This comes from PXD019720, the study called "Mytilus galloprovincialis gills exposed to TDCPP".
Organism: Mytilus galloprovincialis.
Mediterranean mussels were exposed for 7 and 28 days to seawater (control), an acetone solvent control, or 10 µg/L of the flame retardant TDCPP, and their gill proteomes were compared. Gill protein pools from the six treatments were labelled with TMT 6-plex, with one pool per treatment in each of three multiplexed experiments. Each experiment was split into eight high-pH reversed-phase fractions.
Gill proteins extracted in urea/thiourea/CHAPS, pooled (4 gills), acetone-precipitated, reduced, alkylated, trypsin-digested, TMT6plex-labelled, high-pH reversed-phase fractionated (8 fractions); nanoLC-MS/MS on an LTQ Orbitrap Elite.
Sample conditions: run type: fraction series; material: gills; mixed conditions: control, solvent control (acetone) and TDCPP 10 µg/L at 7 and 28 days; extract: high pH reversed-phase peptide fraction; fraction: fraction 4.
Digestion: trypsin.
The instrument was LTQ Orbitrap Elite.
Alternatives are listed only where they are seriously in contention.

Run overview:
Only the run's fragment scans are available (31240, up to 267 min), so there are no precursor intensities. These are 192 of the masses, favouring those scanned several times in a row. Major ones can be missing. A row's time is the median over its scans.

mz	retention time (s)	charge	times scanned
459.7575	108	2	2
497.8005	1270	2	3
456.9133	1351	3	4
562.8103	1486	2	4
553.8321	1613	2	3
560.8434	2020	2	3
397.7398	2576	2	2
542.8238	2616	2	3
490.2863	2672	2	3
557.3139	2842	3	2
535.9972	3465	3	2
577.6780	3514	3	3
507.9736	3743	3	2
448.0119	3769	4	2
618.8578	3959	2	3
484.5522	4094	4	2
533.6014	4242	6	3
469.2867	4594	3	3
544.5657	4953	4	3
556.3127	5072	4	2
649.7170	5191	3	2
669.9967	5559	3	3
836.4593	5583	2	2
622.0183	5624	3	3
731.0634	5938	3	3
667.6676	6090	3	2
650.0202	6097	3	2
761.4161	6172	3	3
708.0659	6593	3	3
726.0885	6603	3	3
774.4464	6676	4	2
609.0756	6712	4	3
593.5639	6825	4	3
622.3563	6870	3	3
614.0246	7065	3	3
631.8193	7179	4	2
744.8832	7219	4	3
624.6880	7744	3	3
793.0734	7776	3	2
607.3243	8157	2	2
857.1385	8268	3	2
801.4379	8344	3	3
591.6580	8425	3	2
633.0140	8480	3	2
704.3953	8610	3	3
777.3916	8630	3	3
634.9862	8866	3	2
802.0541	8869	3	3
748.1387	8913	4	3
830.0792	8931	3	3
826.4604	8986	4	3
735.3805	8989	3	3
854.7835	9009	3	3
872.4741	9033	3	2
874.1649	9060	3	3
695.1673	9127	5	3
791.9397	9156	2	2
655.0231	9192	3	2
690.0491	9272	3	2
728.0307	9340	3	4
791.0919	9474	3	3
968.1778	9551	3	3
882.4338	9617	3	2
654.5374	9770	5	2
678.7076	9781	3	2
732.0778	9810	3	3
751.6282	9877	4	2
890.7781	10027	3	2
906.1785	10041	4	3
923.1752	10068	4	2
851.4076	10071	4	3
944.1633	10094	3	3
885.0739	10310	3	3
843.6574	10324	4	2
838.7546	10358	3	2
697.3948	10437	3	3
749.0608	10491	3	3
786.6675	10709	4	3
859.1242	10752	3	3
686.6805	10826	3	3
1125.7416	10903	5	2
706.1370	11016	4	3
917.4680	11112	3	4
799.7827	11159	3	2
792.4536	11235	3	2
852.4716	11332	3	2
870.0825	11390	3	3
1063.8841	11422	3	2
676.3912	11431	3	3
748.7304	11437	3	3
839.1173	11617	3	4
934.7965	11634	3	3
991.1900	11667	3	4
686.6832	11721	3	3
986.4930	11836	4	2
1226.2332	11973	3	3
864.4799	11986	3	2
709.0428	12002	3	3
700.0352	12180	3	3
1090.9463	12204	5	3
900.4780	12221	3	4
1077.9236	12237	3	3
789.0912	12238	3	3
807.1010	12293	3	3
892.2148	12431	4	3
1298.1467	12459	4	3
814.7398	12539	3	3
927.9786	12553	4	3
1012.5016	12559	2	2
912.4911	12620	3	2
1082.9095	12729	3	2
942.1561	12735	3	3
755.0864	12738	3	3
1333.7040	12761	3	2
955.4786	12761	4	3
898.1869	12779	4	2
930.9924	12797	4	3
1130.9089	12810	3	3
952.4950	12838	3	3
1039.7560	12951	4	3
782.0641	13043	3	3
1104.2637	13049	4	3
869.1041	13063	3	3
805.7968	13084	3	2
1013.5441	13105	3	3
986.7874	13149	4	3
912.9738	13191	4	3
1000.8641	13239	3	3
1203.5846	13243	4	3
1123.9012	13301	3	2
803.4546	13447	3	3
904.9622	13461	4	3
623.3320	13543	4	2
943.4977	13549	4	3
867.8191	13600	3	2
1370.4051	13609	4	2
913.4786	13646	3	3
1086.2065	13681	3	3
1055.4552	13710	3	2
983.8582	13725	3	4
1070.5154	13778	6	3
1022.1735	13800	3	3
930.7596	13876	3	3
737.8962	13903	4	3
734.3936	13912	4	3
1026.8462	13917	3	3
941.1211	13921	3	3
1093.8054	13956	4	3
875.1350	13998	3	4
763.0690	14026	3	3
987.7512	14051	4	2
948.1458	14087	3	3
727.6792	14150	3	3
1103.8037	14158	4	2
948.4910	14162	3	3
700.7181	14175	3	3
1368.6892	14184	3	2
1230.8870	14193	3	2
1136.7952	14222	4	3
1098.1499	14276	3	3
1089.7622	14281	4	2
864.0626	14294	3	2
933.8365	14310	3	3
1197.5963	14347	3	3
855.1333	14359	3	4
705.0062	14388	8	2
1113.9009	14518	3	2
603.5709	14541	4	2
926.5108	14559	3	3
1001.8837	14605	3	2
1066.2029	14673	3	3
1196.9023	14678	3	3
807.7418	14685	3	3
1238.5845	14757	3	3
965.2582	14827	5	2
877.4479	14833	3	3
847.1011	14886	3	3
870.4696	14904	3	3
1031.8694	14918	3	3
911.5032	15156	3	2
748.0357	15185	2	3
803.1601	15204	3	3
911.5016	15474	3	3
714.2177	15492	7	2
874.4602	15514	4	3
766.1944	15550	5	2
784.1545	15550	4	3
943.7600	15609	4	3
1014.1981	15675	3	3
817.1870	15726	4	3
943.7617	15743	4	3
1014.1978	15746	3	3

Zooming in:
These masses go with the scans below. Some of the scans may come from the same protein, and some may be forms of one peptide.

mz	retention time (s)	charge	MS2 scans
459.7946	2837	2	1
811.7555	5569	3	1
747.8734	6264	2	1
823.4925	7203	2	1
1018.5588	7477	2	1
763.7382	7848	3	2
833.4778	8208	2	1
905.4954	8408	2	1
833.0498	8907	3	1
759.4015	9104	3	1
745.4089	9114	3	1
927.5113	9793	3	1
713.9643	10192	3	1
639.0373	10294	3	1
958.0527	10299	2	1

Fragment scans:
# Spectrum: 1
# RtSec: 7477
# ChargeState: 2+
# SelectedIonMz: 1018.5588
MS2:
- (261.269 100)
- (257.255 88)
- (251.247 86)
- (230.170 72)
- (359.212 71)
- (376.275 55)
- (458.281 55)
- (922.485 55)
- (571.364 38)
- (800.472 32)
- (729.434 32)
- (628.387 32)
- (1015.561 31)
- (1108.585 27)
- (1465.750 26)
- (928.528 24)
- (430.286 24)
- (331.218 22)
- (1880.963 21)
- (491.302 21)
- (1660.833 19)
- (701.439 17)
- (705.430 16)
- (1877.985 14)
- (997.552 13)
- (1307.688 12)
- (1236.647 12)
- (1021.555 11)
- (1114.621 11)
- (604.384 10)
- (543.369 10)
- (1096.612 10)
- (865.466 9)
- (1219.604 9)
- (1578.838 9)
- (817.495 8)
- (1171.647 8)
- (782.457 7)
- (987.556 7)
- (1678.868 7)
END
What each peak is:
  376.275 y1 +K[TMT6plex]
  491.302 y2 +D
  604.384 y3 +I
  705.430 y4 +T
  865.466 y5 +C[Carbamidomethyl]
  922.485 y6 +G
  1021.555 y7 +V
  1108.585 y8 +S
  1236.647 y9 +Q
  1307.688 y10 +A
  1465.750 y12 +GT
  1578.838 y13 +L
  359.212 b1 +[TMT6plex]-E
  458.281 b2 +V
  571.364 b3 +L
  628.387 b4 +G
  729.434 b5 +T
  800.472 b6 +A
  928.528 b7 +Q
  1015.561 b8 +S
  1114.621 b9 +V
  1171.647 b10 +G
  1660.833 b14
  782.457 b6-H2O
  997.552 b8-H2O
  1096.612 b9-H2O
  331.218 a1
  430.286 a2
  543.369 a3
  701.439 a5
  230.170 intact tag
Candidate sequences:
* [TMT6plex]-EVLGTAQSVGC[Carbamidomethyl]TIDK[TMT6plex] | 0.99

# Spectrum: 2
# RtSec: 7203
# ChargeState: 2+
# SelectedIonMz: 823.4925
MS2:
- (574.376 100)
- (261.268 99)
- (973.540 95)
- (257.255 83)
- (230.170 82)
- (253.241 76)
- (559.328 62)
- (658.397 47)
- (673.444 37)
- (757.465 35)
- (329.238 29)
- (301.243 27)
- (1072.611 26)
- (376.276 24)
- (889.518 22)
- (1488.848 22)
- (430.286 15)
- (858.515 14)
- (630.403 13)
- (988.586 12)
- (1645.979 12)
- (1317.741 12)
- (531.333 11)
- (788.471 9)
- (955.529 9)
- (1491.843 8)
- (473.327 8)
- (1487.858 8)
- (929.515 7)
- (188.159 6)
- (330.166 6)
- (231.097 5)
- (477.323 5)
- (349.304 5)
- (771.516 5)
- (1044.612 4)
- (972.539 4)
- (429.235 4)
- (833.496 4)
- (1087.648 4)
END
What each peak is:
  376.276 y1 +K[TMT6plex]
  477.323 y2 +T
  574.376 y3 +P
  673.444 y4 +V
  788.471 y5 +D
  889.518 y6 +T
  988.586 y7 +V
  1087.648 y8 +V
  1317.741 y10 +TE
  329.238 b1 +[TMT6plex]-V
  430.286 b2 +T
  559.328 b3 +E
  658.397 b4 +V
  757.465 b5 +V
  858.515 b6 +T
  973.540 b7 +D
  1072.611 b8 +V
  955.529 b7-H2O
  301.243 a1
  531.333 a3
  630.403 a4
  1044.612 a8
  1645.979 p
  231.097 int(TE)
  330.166 int(TEV)
  429.235 int(TEVV)
  230.170 intact tag
Candidate sequences:
* [TMT6plex]-VTEVVTDVPTK[TMT6plex] | 0.99

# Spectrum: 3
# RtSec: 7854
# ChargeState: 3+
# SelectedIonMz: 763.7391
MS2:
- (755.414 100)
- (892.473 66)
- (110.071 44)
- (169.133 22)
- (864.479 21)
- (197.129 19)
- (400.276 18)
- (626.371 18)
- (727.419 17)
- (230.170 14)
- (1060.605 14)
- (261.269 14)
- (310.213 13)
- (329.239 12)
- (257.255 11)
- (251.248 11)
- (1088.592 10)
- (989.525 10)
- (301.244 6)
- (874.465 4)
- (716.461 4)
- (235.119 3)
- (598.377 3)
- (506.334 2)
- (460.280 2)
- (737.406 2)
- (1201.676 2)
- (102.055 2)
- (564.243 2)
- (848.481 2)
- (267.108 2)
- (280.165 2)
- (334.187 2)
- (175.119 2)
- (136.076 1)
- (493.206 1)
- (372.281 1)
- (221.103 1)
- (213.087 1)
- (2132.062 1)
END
What each peak is:
  175.119 y1 +R
  716.461 y4 +PSK[TMT6plex]
  329.239 b1 +[TMT6plex]-V
  460.280 b2 +M
  301.244 a1
  102.055 imm E
  230.170 intact tag
Candidate sequences:
* [TMT6plex]-VMPDGEEDGMGIIPSK[TMT6plex]R | 0.90

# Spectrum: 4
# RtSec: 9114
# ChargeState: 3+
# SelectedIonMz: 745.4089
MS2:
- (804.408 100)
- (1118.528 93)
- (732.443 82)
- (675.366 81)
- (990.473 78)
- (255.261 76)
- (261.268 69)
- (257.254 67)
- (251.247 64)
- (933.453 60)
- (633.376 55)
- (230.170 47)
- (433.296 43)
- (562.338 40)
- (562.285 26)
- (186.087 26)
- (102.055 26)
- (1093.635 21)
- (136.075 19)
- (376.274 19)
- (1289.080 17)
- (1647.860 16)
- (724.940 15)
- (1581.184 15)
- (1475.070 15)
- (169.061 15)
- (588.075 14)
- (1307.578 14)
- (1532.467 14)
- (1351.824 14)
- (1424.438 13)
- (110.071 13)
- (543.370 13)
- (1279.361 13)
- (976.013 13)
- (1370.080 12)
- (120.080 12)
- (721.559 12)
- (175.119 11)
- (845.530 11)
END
What each peak is:
  376.274 y1 +K[TMT6plex]
  433.296 y2 +G
  562.338 y3 +E
  633.376 y4 +A
  732.443 y5 +V
  845.530 y6 +I
  562.285 b3 +[TMT6plex]-MSN
  675.366 b4 +L
  804.408 b5 +E
  933.453 b6 +E
  990.473 b7 +G
  1118.528 b8 +Q
  186.087 int(GQ)
  102.055 imm E
  230.170 intact tag
Candidate sequences:
* [TMT6plex]-MSNLEEGQVATIVAEGK[TMT6plex] | 0.99

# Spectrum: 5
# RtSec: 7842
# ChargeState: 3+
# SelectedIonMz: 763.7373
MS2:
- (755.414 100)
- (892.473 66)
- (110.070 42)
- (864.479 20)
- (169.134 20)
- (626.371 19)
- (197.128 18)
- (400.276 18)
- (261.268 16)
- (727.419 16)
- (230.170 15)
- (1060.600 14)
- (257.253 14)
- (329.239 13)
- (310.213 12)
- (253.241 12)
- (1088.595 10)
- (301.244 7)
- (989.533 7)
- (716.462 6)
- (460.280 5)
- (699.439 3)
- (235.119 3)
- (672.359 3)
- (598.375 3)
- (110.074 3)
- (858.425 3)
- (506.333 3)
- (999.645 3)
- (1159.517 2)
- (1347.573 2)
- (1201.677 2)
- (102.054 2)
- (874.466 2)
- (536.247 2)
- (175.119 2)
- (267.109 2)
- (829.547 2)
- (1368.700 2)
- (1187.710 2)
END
The same precursor as scan 3 and at about the same time. Shared peaks include scan 3's b1, b2, y1 and y4.
What each peak is:
  175.119 y1 +R
  310.213 y3²⁺ +SK[TMT6plex]
  716.462 y4 +P
  829.547 y5 +I
  999.645 y7 +GI
  1187.710 y9 +GM
  329.239 b1 +[TMT6plex]-V
  460.280 b2 +M
  672.359 b4 +PD
  858.425 b6 +GE
  1159.517 b9 +EDG
  1347.573 b11 +MG
  699.439 y4-NH3
  301.244 a1
  102.054 imm E
  230.170 intact tag
Candidate sequences:
* [TMT6plex]-VMPDGEEDGMGIIPSK[TMT6plex]R | 0.90

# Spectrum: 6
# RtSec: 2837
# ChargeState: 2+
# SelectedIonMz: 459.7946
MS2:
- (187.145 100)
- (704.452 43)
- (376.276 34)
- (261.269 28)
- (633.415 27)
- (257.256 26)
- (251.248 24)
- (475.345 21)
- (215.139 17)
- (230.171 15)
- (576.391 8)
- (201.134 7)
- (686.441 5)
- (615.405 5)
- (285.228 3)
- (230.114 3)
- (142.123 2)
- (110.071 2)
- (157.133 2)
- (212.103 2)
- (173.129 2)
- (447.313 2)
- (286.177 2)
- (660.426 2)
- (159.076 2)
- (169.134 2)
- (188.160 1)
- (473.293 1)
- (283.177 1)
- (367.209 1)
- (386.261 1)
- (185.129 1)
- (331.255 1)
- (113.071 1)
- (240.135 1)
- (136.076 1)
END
What each peak is:
  376.276 y1 +K[TMT6plex]
  475.345 y2 +V
  576.391 y3 +T
  633.415 y4 +G
  704.452 y5 +A
  215.139 b2 +TL
  286.177 b3 +A
  615.405 y4-H2O
  686.441 y5-H2O
  187.145 a2
  157.133 int(LA-CO)
  159.076 int(GT)
  185.129 int(LA)
  212.103 int(AGT-H2O)
  230.114 int(AGT)
  230.171 intact tag
Candidate sequences:
* TLAGTVK[TMT6plex] | 0.98

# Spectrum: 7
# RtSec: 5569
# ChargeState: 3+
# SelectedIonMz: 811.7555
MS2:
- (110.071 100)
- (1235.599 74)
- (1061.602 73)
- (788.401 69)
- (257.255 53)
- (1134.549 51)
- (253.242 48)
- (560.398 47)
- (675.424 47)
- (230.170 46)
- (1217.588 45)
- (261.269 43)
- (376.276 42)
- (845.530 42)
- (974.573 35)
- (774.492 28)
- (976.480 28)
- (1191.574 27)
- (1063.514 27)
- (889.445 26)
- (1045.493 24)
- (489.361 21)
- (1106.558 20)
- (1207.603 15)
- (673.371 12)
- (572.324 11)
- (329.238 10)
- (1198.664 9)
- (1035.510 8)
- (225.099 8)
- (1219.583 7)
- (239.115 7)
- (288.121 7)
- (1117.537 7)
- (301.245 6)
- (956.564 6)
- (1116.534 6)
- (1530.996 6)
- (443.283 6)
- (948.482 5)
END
What each peak is:
  376.276 y1 +K[TMT6plex]
  489.361 y2 +L
  560.398 y3 +A
  675.424 y4 +D
  774.492 y5 +V
  845.530 y6 +A
  974.573 y7 +E
  1061.602 y8 +S
  1198.664 y9 +H
  329.238 b1 +[TMT6plex]-V
  443.283 b2 +N
  572.324 b3 +E
  673.371 b4 +T
  788.401 b5 +D
  889.445 b6 +T
  976.480 b7 +S
  1063.514 b8 +S
  1134.549 b9 +A
  1235.599 b10 +T
  956.564 y7-H2O
  1045.493 b8-H2O
  1116.534 b9-H2O
  1217.588 b10-H2O
  301.245 a1
  948.482 a7
  1035.510 a8
  1106.558 a9
  1207.603 a10
  225.099 int(HS)
  239.115 int(TH)
  288.121 int(SEA)
  110.071 imm H
  230.170 intact tag
  1117.537 b9-H2O 13C
Candidate sequences:
* [TMT6plex]-VNETDTSSATHSEAVDALK[TMT6plex] | 0.99

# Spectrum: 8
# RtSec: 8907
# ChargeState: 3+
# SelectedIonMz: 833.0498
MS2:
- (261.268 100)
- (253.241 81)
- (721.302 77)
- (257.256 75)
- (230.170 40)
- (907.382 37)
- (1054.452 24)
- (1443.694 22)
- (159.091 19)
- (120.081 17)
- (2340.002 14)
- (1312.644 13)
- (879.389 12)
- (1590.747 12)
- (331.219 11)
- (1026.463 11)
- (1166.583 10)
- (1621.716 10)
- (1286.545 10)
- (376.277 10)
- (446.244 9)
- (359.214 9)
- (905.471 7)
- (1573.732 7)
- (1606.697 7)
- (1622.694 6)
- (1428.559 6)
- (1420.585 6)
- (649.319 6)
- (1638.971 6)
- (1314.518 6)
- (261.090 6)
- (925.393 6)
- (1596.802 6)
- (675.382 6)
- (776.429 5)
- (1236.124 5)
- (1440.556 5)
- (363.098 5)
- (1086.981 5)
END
What each peak is:
  376.277 y1 +K[TMT6plex]
  1312.644 y8
  1443.694 y9 +M
  1590.747 y10 +F
  1026.463 y13²⁺ +C[Carbamidomethyl]DW
  359.214 b1 +[TMT6plex]-E
  446.244 b2 +S
  721.302 b4 +C[Carbamidomethyl]D
  907.382 b5 +W
  1054.452 b6 +F
  1314.518 b8 +ME
  1428.559 b9 +N
  675.382 y3-NH3
  776.429 y4-NH3
  905.471 y5-NH3
  1166.583 y7-NH3
  1573.732 y10-NH3
  331.219 a1
  879.389 a5
  1286.545 a8
  261.090 int(ME)
  363.098 int(SC[Carbamidomethyl]D)
  120.081 imm F
  159.091 imm W
  230.170 intact tag
Candidate sequences:
* [TMT6plex]-ESC[Carbamidomethyl]DWFMENFETC[Carbamidomethyl]RK[TMT6plex] | 0.99

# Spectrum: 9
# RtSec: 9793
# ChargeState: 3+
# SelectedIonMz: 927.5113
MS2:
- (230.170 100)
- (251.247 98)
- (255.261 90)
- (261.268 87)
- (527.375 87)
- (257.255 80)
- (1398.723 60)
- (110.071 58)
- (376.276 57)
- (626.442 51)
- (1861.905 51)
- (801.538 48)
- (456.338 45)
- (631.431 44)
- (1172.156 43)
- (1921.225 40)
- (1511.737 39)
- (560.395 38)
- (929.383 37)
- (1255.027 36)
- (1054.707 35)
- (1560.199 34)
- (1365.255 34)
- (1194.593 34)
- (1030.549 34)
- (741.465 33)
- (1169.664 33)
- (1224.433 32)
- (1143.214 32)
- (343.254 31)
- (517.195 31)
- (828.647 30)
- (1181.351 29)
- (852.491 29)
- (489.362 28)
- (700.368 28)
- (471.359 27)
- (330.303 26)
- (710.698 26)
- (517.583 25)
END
What each peak is:
  376.276 y1 +K[TMT6plex]
  489.362 y2 +L
  560.395 y3 +A
  631.431 y4 +A
  801.538 y6 +AV
  343.254 b1 +[TMT6plex]-L
  456.338 b2 +I
  527.375 b3 +A
  626.442 b4 +V
  741.465 b5 +N[Deamidated]
  1169.664 b9
  1398.723 b11 +DN
  110.071 imm H
  230.170 intact tag
Candidate sequences:
* [TMT6plex]-LIAVN[Deamidated]NSNLDNVTHEDAVAALK[TMT6plex] | 0.90

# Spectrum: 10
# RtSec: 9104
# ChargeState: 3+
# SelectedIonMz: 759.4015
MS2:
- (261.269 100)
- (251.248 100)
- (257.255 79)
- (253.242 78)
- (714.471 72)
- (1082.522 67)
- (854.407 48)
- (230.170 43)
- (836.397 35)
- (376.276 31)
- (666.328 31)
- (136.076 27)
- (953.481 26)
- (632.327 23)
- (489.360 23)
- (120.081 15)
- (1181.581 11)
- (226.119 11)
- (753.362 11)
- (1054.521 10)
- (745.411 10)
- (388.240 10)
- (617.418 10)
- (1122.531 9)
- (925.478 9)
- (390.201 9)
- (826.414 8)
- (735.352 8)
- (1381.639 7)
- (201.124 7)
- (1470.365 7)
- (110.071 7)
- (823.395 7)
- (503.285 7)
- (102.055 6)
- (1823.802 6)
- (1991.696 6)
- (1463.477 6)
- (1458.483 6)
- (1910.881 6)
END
What each peak is:
  376.276 y1 +K[TMT6plex]
  489.360 y2 +I
  617.418 y3 +Q
  714.471 y4 +P
  388.240 b2 +[TMT6plex]-SA
  666.328 b4 +YD
  753.362 b5 +S
  854.407 b6 +T
  953.481 b7 +V
  1082.522 b8 +E
  1181.581 b9 +V
  735.352 b5-H2O
  836.397 b6-H2O
  1381.639 b11-H2O
  826.414 a6
  925.478 a7
  1054.521 a8
  201.124 int(TV)
  226.119 int(PQ)
  102.055 imm E
  136.076 imm Y
  230.170 intact tag
Candidate sequences:
* [TMT6plex]-SAYDSTVEVMSYPQIK[TMT6plex] | 0.99

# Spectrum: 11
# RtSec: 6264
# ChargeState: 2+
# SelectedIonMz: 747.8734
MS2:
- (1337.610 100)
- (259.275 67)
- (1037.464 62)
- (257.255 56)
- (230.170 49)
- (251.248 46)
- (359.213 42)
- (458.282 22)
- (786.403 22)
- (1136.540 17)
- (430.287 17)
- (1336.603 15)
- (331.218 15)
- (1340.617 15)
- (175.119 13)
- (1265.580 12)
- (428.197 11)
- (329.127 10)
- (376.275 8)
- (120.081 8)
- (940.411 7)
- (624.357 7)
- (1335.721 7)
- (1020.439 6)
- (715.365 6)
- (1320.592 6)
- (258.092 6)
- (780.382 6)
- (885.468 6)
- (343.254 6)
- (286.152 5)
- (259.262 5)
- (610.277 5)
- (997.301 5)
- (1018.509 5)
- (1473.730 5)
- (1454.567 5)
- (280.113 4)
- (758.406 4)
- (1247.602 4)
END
What each peak is:
  175.119 y1 +R
  610.277 y4 +C[Carbamidomethyl]FQ
  780.382 y6 +AV
  940.411 y7 +C[Carbamidomethyl]
  1037.464 y8 +P
  1136.540 y9 +V
  359.213 b1 +[TMT6plex]-E
  458.282 b2 +V
  715.365 b4 +PC[Carbamidomethyl]
  786.403 b5 +A
  885.468 b6 +V
  286.152 y2-NH3
  1020.439 y8-NH3
  331.218 a1
  430.287 a2
  758.406 a5
  329.127 int(PC[Carbamidomethyl]A)
  428.197 int(VPC[Carbamidomethyl]A)
  120.081 imm F
  230.170 intact tag
Candidate sequences:
* [TMT6plex]-EVPC[Carbamidomethyl]AVC[Carbamidomethyl]FQR | 0.99

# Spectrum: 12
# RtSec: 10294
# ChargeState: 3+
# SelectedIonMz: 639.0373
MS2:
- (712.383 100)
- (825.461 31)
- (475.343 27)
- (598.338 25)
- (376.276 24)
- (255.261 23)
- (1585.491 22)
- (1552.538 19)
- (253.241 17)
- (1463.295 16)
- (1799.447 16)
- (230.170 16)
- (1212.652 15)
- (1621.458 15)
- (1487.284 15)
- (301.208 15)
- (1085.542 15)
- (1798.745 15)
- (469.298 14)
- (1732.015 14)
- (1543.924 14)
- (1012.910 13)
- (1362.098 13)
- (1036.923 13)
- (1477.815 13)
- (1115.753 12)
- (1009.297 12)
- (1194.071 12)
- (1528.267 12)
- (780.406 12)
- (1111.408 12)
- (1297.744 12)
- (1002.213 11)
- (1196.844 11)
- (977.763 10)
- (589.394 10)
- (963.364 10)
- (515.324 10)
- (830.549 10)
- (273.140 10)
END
What each peak is:
  376.276 y1 +K[TMT6plex]
  475.343 y2 +V
  830.549 y5 +LEL
  301.208 b1 +[TMT6plex]-A
  469.298 b3 +PA
  598.338 b4 +E
  712.383 b5 +N
  825.461 b6 +I
  1085.542 b8 +ME
  230.170 intact tag
Candidate sequences:
* [TMT6plex]-APAENIMELELVK[TMT6plex] | 0.99

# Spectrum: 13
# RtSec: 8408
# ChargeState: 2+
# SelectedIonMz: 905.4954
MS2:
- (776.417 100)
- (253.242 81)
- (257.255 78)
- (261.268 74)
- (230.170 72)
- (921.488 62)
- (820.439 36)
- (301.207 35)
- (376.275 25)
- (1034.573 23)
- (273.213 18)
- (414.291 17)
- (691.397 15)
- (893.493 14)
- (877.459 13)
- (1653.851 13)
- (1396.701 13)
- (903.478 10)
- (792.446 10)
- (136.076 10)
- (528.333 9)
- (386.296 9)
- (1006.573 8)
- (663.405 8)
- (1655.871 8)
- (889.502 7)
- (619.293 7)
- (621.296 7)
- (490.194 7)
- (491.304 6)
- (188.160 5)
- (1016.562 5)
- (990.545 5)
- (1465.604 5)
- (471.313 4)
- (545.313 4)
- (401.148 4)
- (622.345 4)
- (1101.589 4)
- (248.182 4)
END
What each peak is:
  376.275 y1 +K[TMT6plex]
  491.304 y2 +D
  622.345 y3 +M
  776.417 y5 +PG
  889.502 y6 +I
  990.545 y7 +T
  1396.701 y11
  301.207 b1 +[TMT6plex]-A
  414.291 b2 +I
  471.313 b3 +G
  528.333 b4 +G
  691.397 b5 +Y
  820.439 b6 +E
  921.488 b7 +T
  1034.573 b8 +I
  1101.589 y8-H2O
  903.478 b7-H2O
  1016.562 b8-H2O
  273.213 a1
  386.296 a2
  663.405 a5
  792.446 a6
  893.493 a7
  1006.573 a8
  401.148 int(PGMD)
  136.076 imm Y
  230.170 intact tag
Candidate sequences:
* [TMT6plex]-AIGGYETIPGMDK[TMT6plex] | 0.99

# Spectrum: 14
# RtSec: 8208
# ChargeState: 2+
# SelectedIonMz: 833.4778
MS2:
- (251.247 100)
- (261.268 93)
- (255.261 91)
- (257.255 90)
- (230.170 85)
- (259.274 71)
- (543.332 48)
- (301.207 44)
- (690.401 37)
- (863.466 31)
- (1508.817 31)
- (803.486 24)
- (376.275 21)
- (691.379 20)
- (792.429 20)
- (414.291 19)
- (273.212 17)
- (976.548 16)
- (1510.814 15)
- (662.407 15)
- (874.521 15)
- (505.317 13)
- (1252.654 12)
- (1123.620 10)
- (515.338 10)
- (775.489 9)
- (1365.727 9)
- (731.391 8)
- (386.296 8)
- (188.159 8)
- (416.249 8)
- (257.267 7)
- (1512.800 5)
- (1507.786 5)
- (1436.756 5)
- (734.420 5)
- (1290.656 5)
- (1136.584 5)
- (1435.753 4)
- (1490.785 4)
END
What each peak is:
  376.275 y1 +K[TMT6plex]
  505.317 y2 +E
  691.379 y4 +GE
  792.429 y5 +T
  863.466 y6 +A
  976.548 y7 +I
  1123.620 y8 +F
  1252.654 y9 +E
  301.207 b1 +[TMT6plex]-A
  414.291 b2 +I
  543.332 b3 +E
  690.401 b4 +F
  803.486 b5 +I
  874.521 b6 +A
  273.212 a1
  386.296 a2
  515.338 a3
  662.407 a4
  775.489 a5
  230.170 intact tag
Candidate sequences:
* [TMT6plex]-AIEFIATGEEK[TMT6plex] | 0.99

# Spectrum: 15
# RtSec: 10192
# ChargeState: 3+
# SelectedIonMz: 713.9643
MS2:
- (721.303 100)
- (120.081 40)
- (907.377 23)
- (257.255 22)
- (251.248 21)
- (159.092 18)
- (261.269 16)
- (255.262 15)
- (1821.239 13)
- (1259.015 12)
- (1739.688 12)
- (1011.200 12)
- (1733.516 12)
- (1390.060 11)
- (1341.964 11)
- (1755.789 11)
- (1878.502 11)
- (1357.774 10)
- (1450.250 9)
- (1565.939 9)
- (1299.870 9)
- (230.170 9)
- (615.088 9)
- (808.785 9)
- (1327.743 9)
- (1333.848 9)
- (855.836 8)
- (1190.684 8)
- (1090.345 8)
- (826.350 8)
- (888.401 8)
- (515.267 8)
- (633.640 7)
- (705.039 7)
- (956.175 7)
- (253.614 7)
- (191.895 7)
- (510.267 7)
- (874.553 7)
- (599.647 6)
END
What each peak is:
  826.350 y6
  721.303 b4
  907.377 b5 +W
  120.081 imm F
  159.092 imm W
  230.170 intact tag
Candidate sequences:
* [TMT6plex]-ESC[Carbamidomethyl]DWFMENFETC[Carbamidomethyl]R | 0.60
* another sequence or form | 0.40

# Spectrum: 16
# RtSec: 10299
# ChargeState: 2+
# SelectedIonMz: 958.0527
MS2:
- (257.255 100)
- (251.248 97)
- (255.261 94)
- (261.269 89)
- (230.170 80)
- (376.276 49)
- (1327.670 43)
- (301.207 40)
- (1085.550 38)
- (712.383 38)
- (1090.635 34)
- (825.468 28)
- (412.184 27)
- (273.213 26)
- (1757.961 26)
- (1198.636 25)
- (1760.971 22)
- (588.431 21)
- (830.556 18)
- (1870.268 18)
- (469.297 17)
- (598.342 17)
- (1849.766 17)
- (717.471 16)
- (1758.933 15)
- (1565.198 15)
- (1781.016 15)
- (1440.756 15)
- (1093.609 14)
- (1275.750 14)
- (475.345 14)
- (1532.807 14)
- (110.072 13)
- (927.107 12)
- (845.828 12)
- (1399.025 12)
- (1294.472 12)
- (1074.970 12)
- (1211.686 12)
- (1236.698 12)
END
The same neutral mass as scan 12, in a different charge state and at about the same time. Recurring here: that scan's b3, b4, b5, b6, b8, y1, y2 and y5.
What each peak is:
  376.276 y1 +K[TMT6plex]
  475.345 y2 +V
  588.431 y3 +L
  717.471 y4 +E
  830.556 y5 +L
  1090.635 y7 +ME
  301.207 b1 +[TMT6plex]-A
  469.297 b3 +PA
  598.342 b4 +E
  712.383 b5 +N
  825.468 b6 +I
  1085.550 b8 +ME
  1198.636 b9 +L
  1327.670 b10 +E
  1440.756 b11 +L
  273.213 a1
  412.184 int(PAEN)
  230.170 intact tag
Candidate sequences:
* [TMT6plex]-APAENIMELELVK[TMT6plex] | 0.99

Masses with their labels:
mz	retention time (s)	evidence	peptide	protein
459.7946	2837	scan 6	TLAGTVK[TMT6plex]	Large ribosomal subunit protein uL11 (A0A8B6CEW5)
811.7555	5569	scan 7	[TMT6plex]-VNETDTSSATHSEAVDALK[TMT6plex]	Disks large protein 1 (A0A8B6ENN7)
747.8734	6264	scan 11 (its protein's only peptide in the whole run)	[TMT6plex]-EVPC[Carbamidomethyl]AVC[Carbamidomethyl]FQR	Short-chain collagen C4-like (A0A8B6GXD3) (rests on one peptide)
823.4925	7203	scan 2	[TMT6plex]-VTEVVTDVPTK[TMT6plex]	Copper transport protein ATOX1 (A0A8B6D2Y5)
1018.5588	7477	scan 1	[TMT6plex]-EVLGTAQSVGC[Carbamidomethyl]TIDK[TMT6plex]	Large ribosomal subunit protein uL11 (A0A8B6CEW5)
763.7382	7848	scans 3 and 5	[TMT6plex]-VMPDGEEDGMGIIPSK[TMT6plex]R	Disks large protein 1 (A0A8B6ENN7)
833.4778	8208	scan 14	[TMT6plex]-AIEFIATGEEK[TMT6plex]	GDP-L-fucose synthase (A0A8B6CCQ1)
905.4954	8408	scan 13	[TMT6plex]-AIGGYETIPGMDK[TMT6plex]	Chitin-binding type-4 domain-containing protein (A0A8B6E4C4)
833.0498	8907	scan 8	[TMT6plex]-ESC[Carbamidomethyl]DWFMENFETC[Carbamidomethyl]RK[TMT6plex]	GDP-L-fucose synthase (A0A8B6CCQ1)
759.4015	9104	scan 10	[TMT6plex]-SAYDSTVEVMSYPQIK[TMT6plex]	ATP-citrate synthase (A0A8B6DV70)
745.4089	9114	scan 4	[TMT6plex]-MSNLEEGQVATIVAEGK[TMT6plex]	PUA domain protein (A0A8B6BM23)
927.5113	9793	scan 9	[TMT6plex]-LIAVN[Deamidated]NSNLDNVTHEDAVAALK[TMT6plex]	Disks large protein 1 (A0A8B6ENN7)
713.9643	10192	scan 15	[TMT6plex]-ESC[Carbamidomethyl]DWFMENFETC[Carbamidomethyl]R (uncertain)	GDP-L-fucose synthase (A0A8B6CCQ1), if the peptide is right
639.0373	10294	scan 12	[TMT6plex]-APAENIMELELVK[TMT6plex]	Disks large protein 1 (A0A8B6ENN7)
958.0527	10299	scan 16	[TMT6plex]-APAENIMELELVK[TMT6plex]	Disks large protein 1 (A0A8B6ENN7)

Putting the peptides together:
- Scans 1 and 6: 2 peptides of Large ribosomal subunit protein uL11 (MGAL_10B088256, A0A8B6CEW5). These scans cover residues 124-145 of its 165 residues.
- Scans 3, 5, 7, 9, 12 and 16: 4 peptides of Disks large protein 1 (MGAL_10B041582, A0A8B6ENN7). These scans cover residues 142-160, 175-187, 234-255 and 493-509 of its 791 residues.
- Scans 8 and 14: 2 peptides of GDP-L-fucose synthase (MGAL_10B027456, A0A8B6CCQ1). These scans cover residues 19-29 and 304-318 of its 318 residues. Scan 15 may belong here too.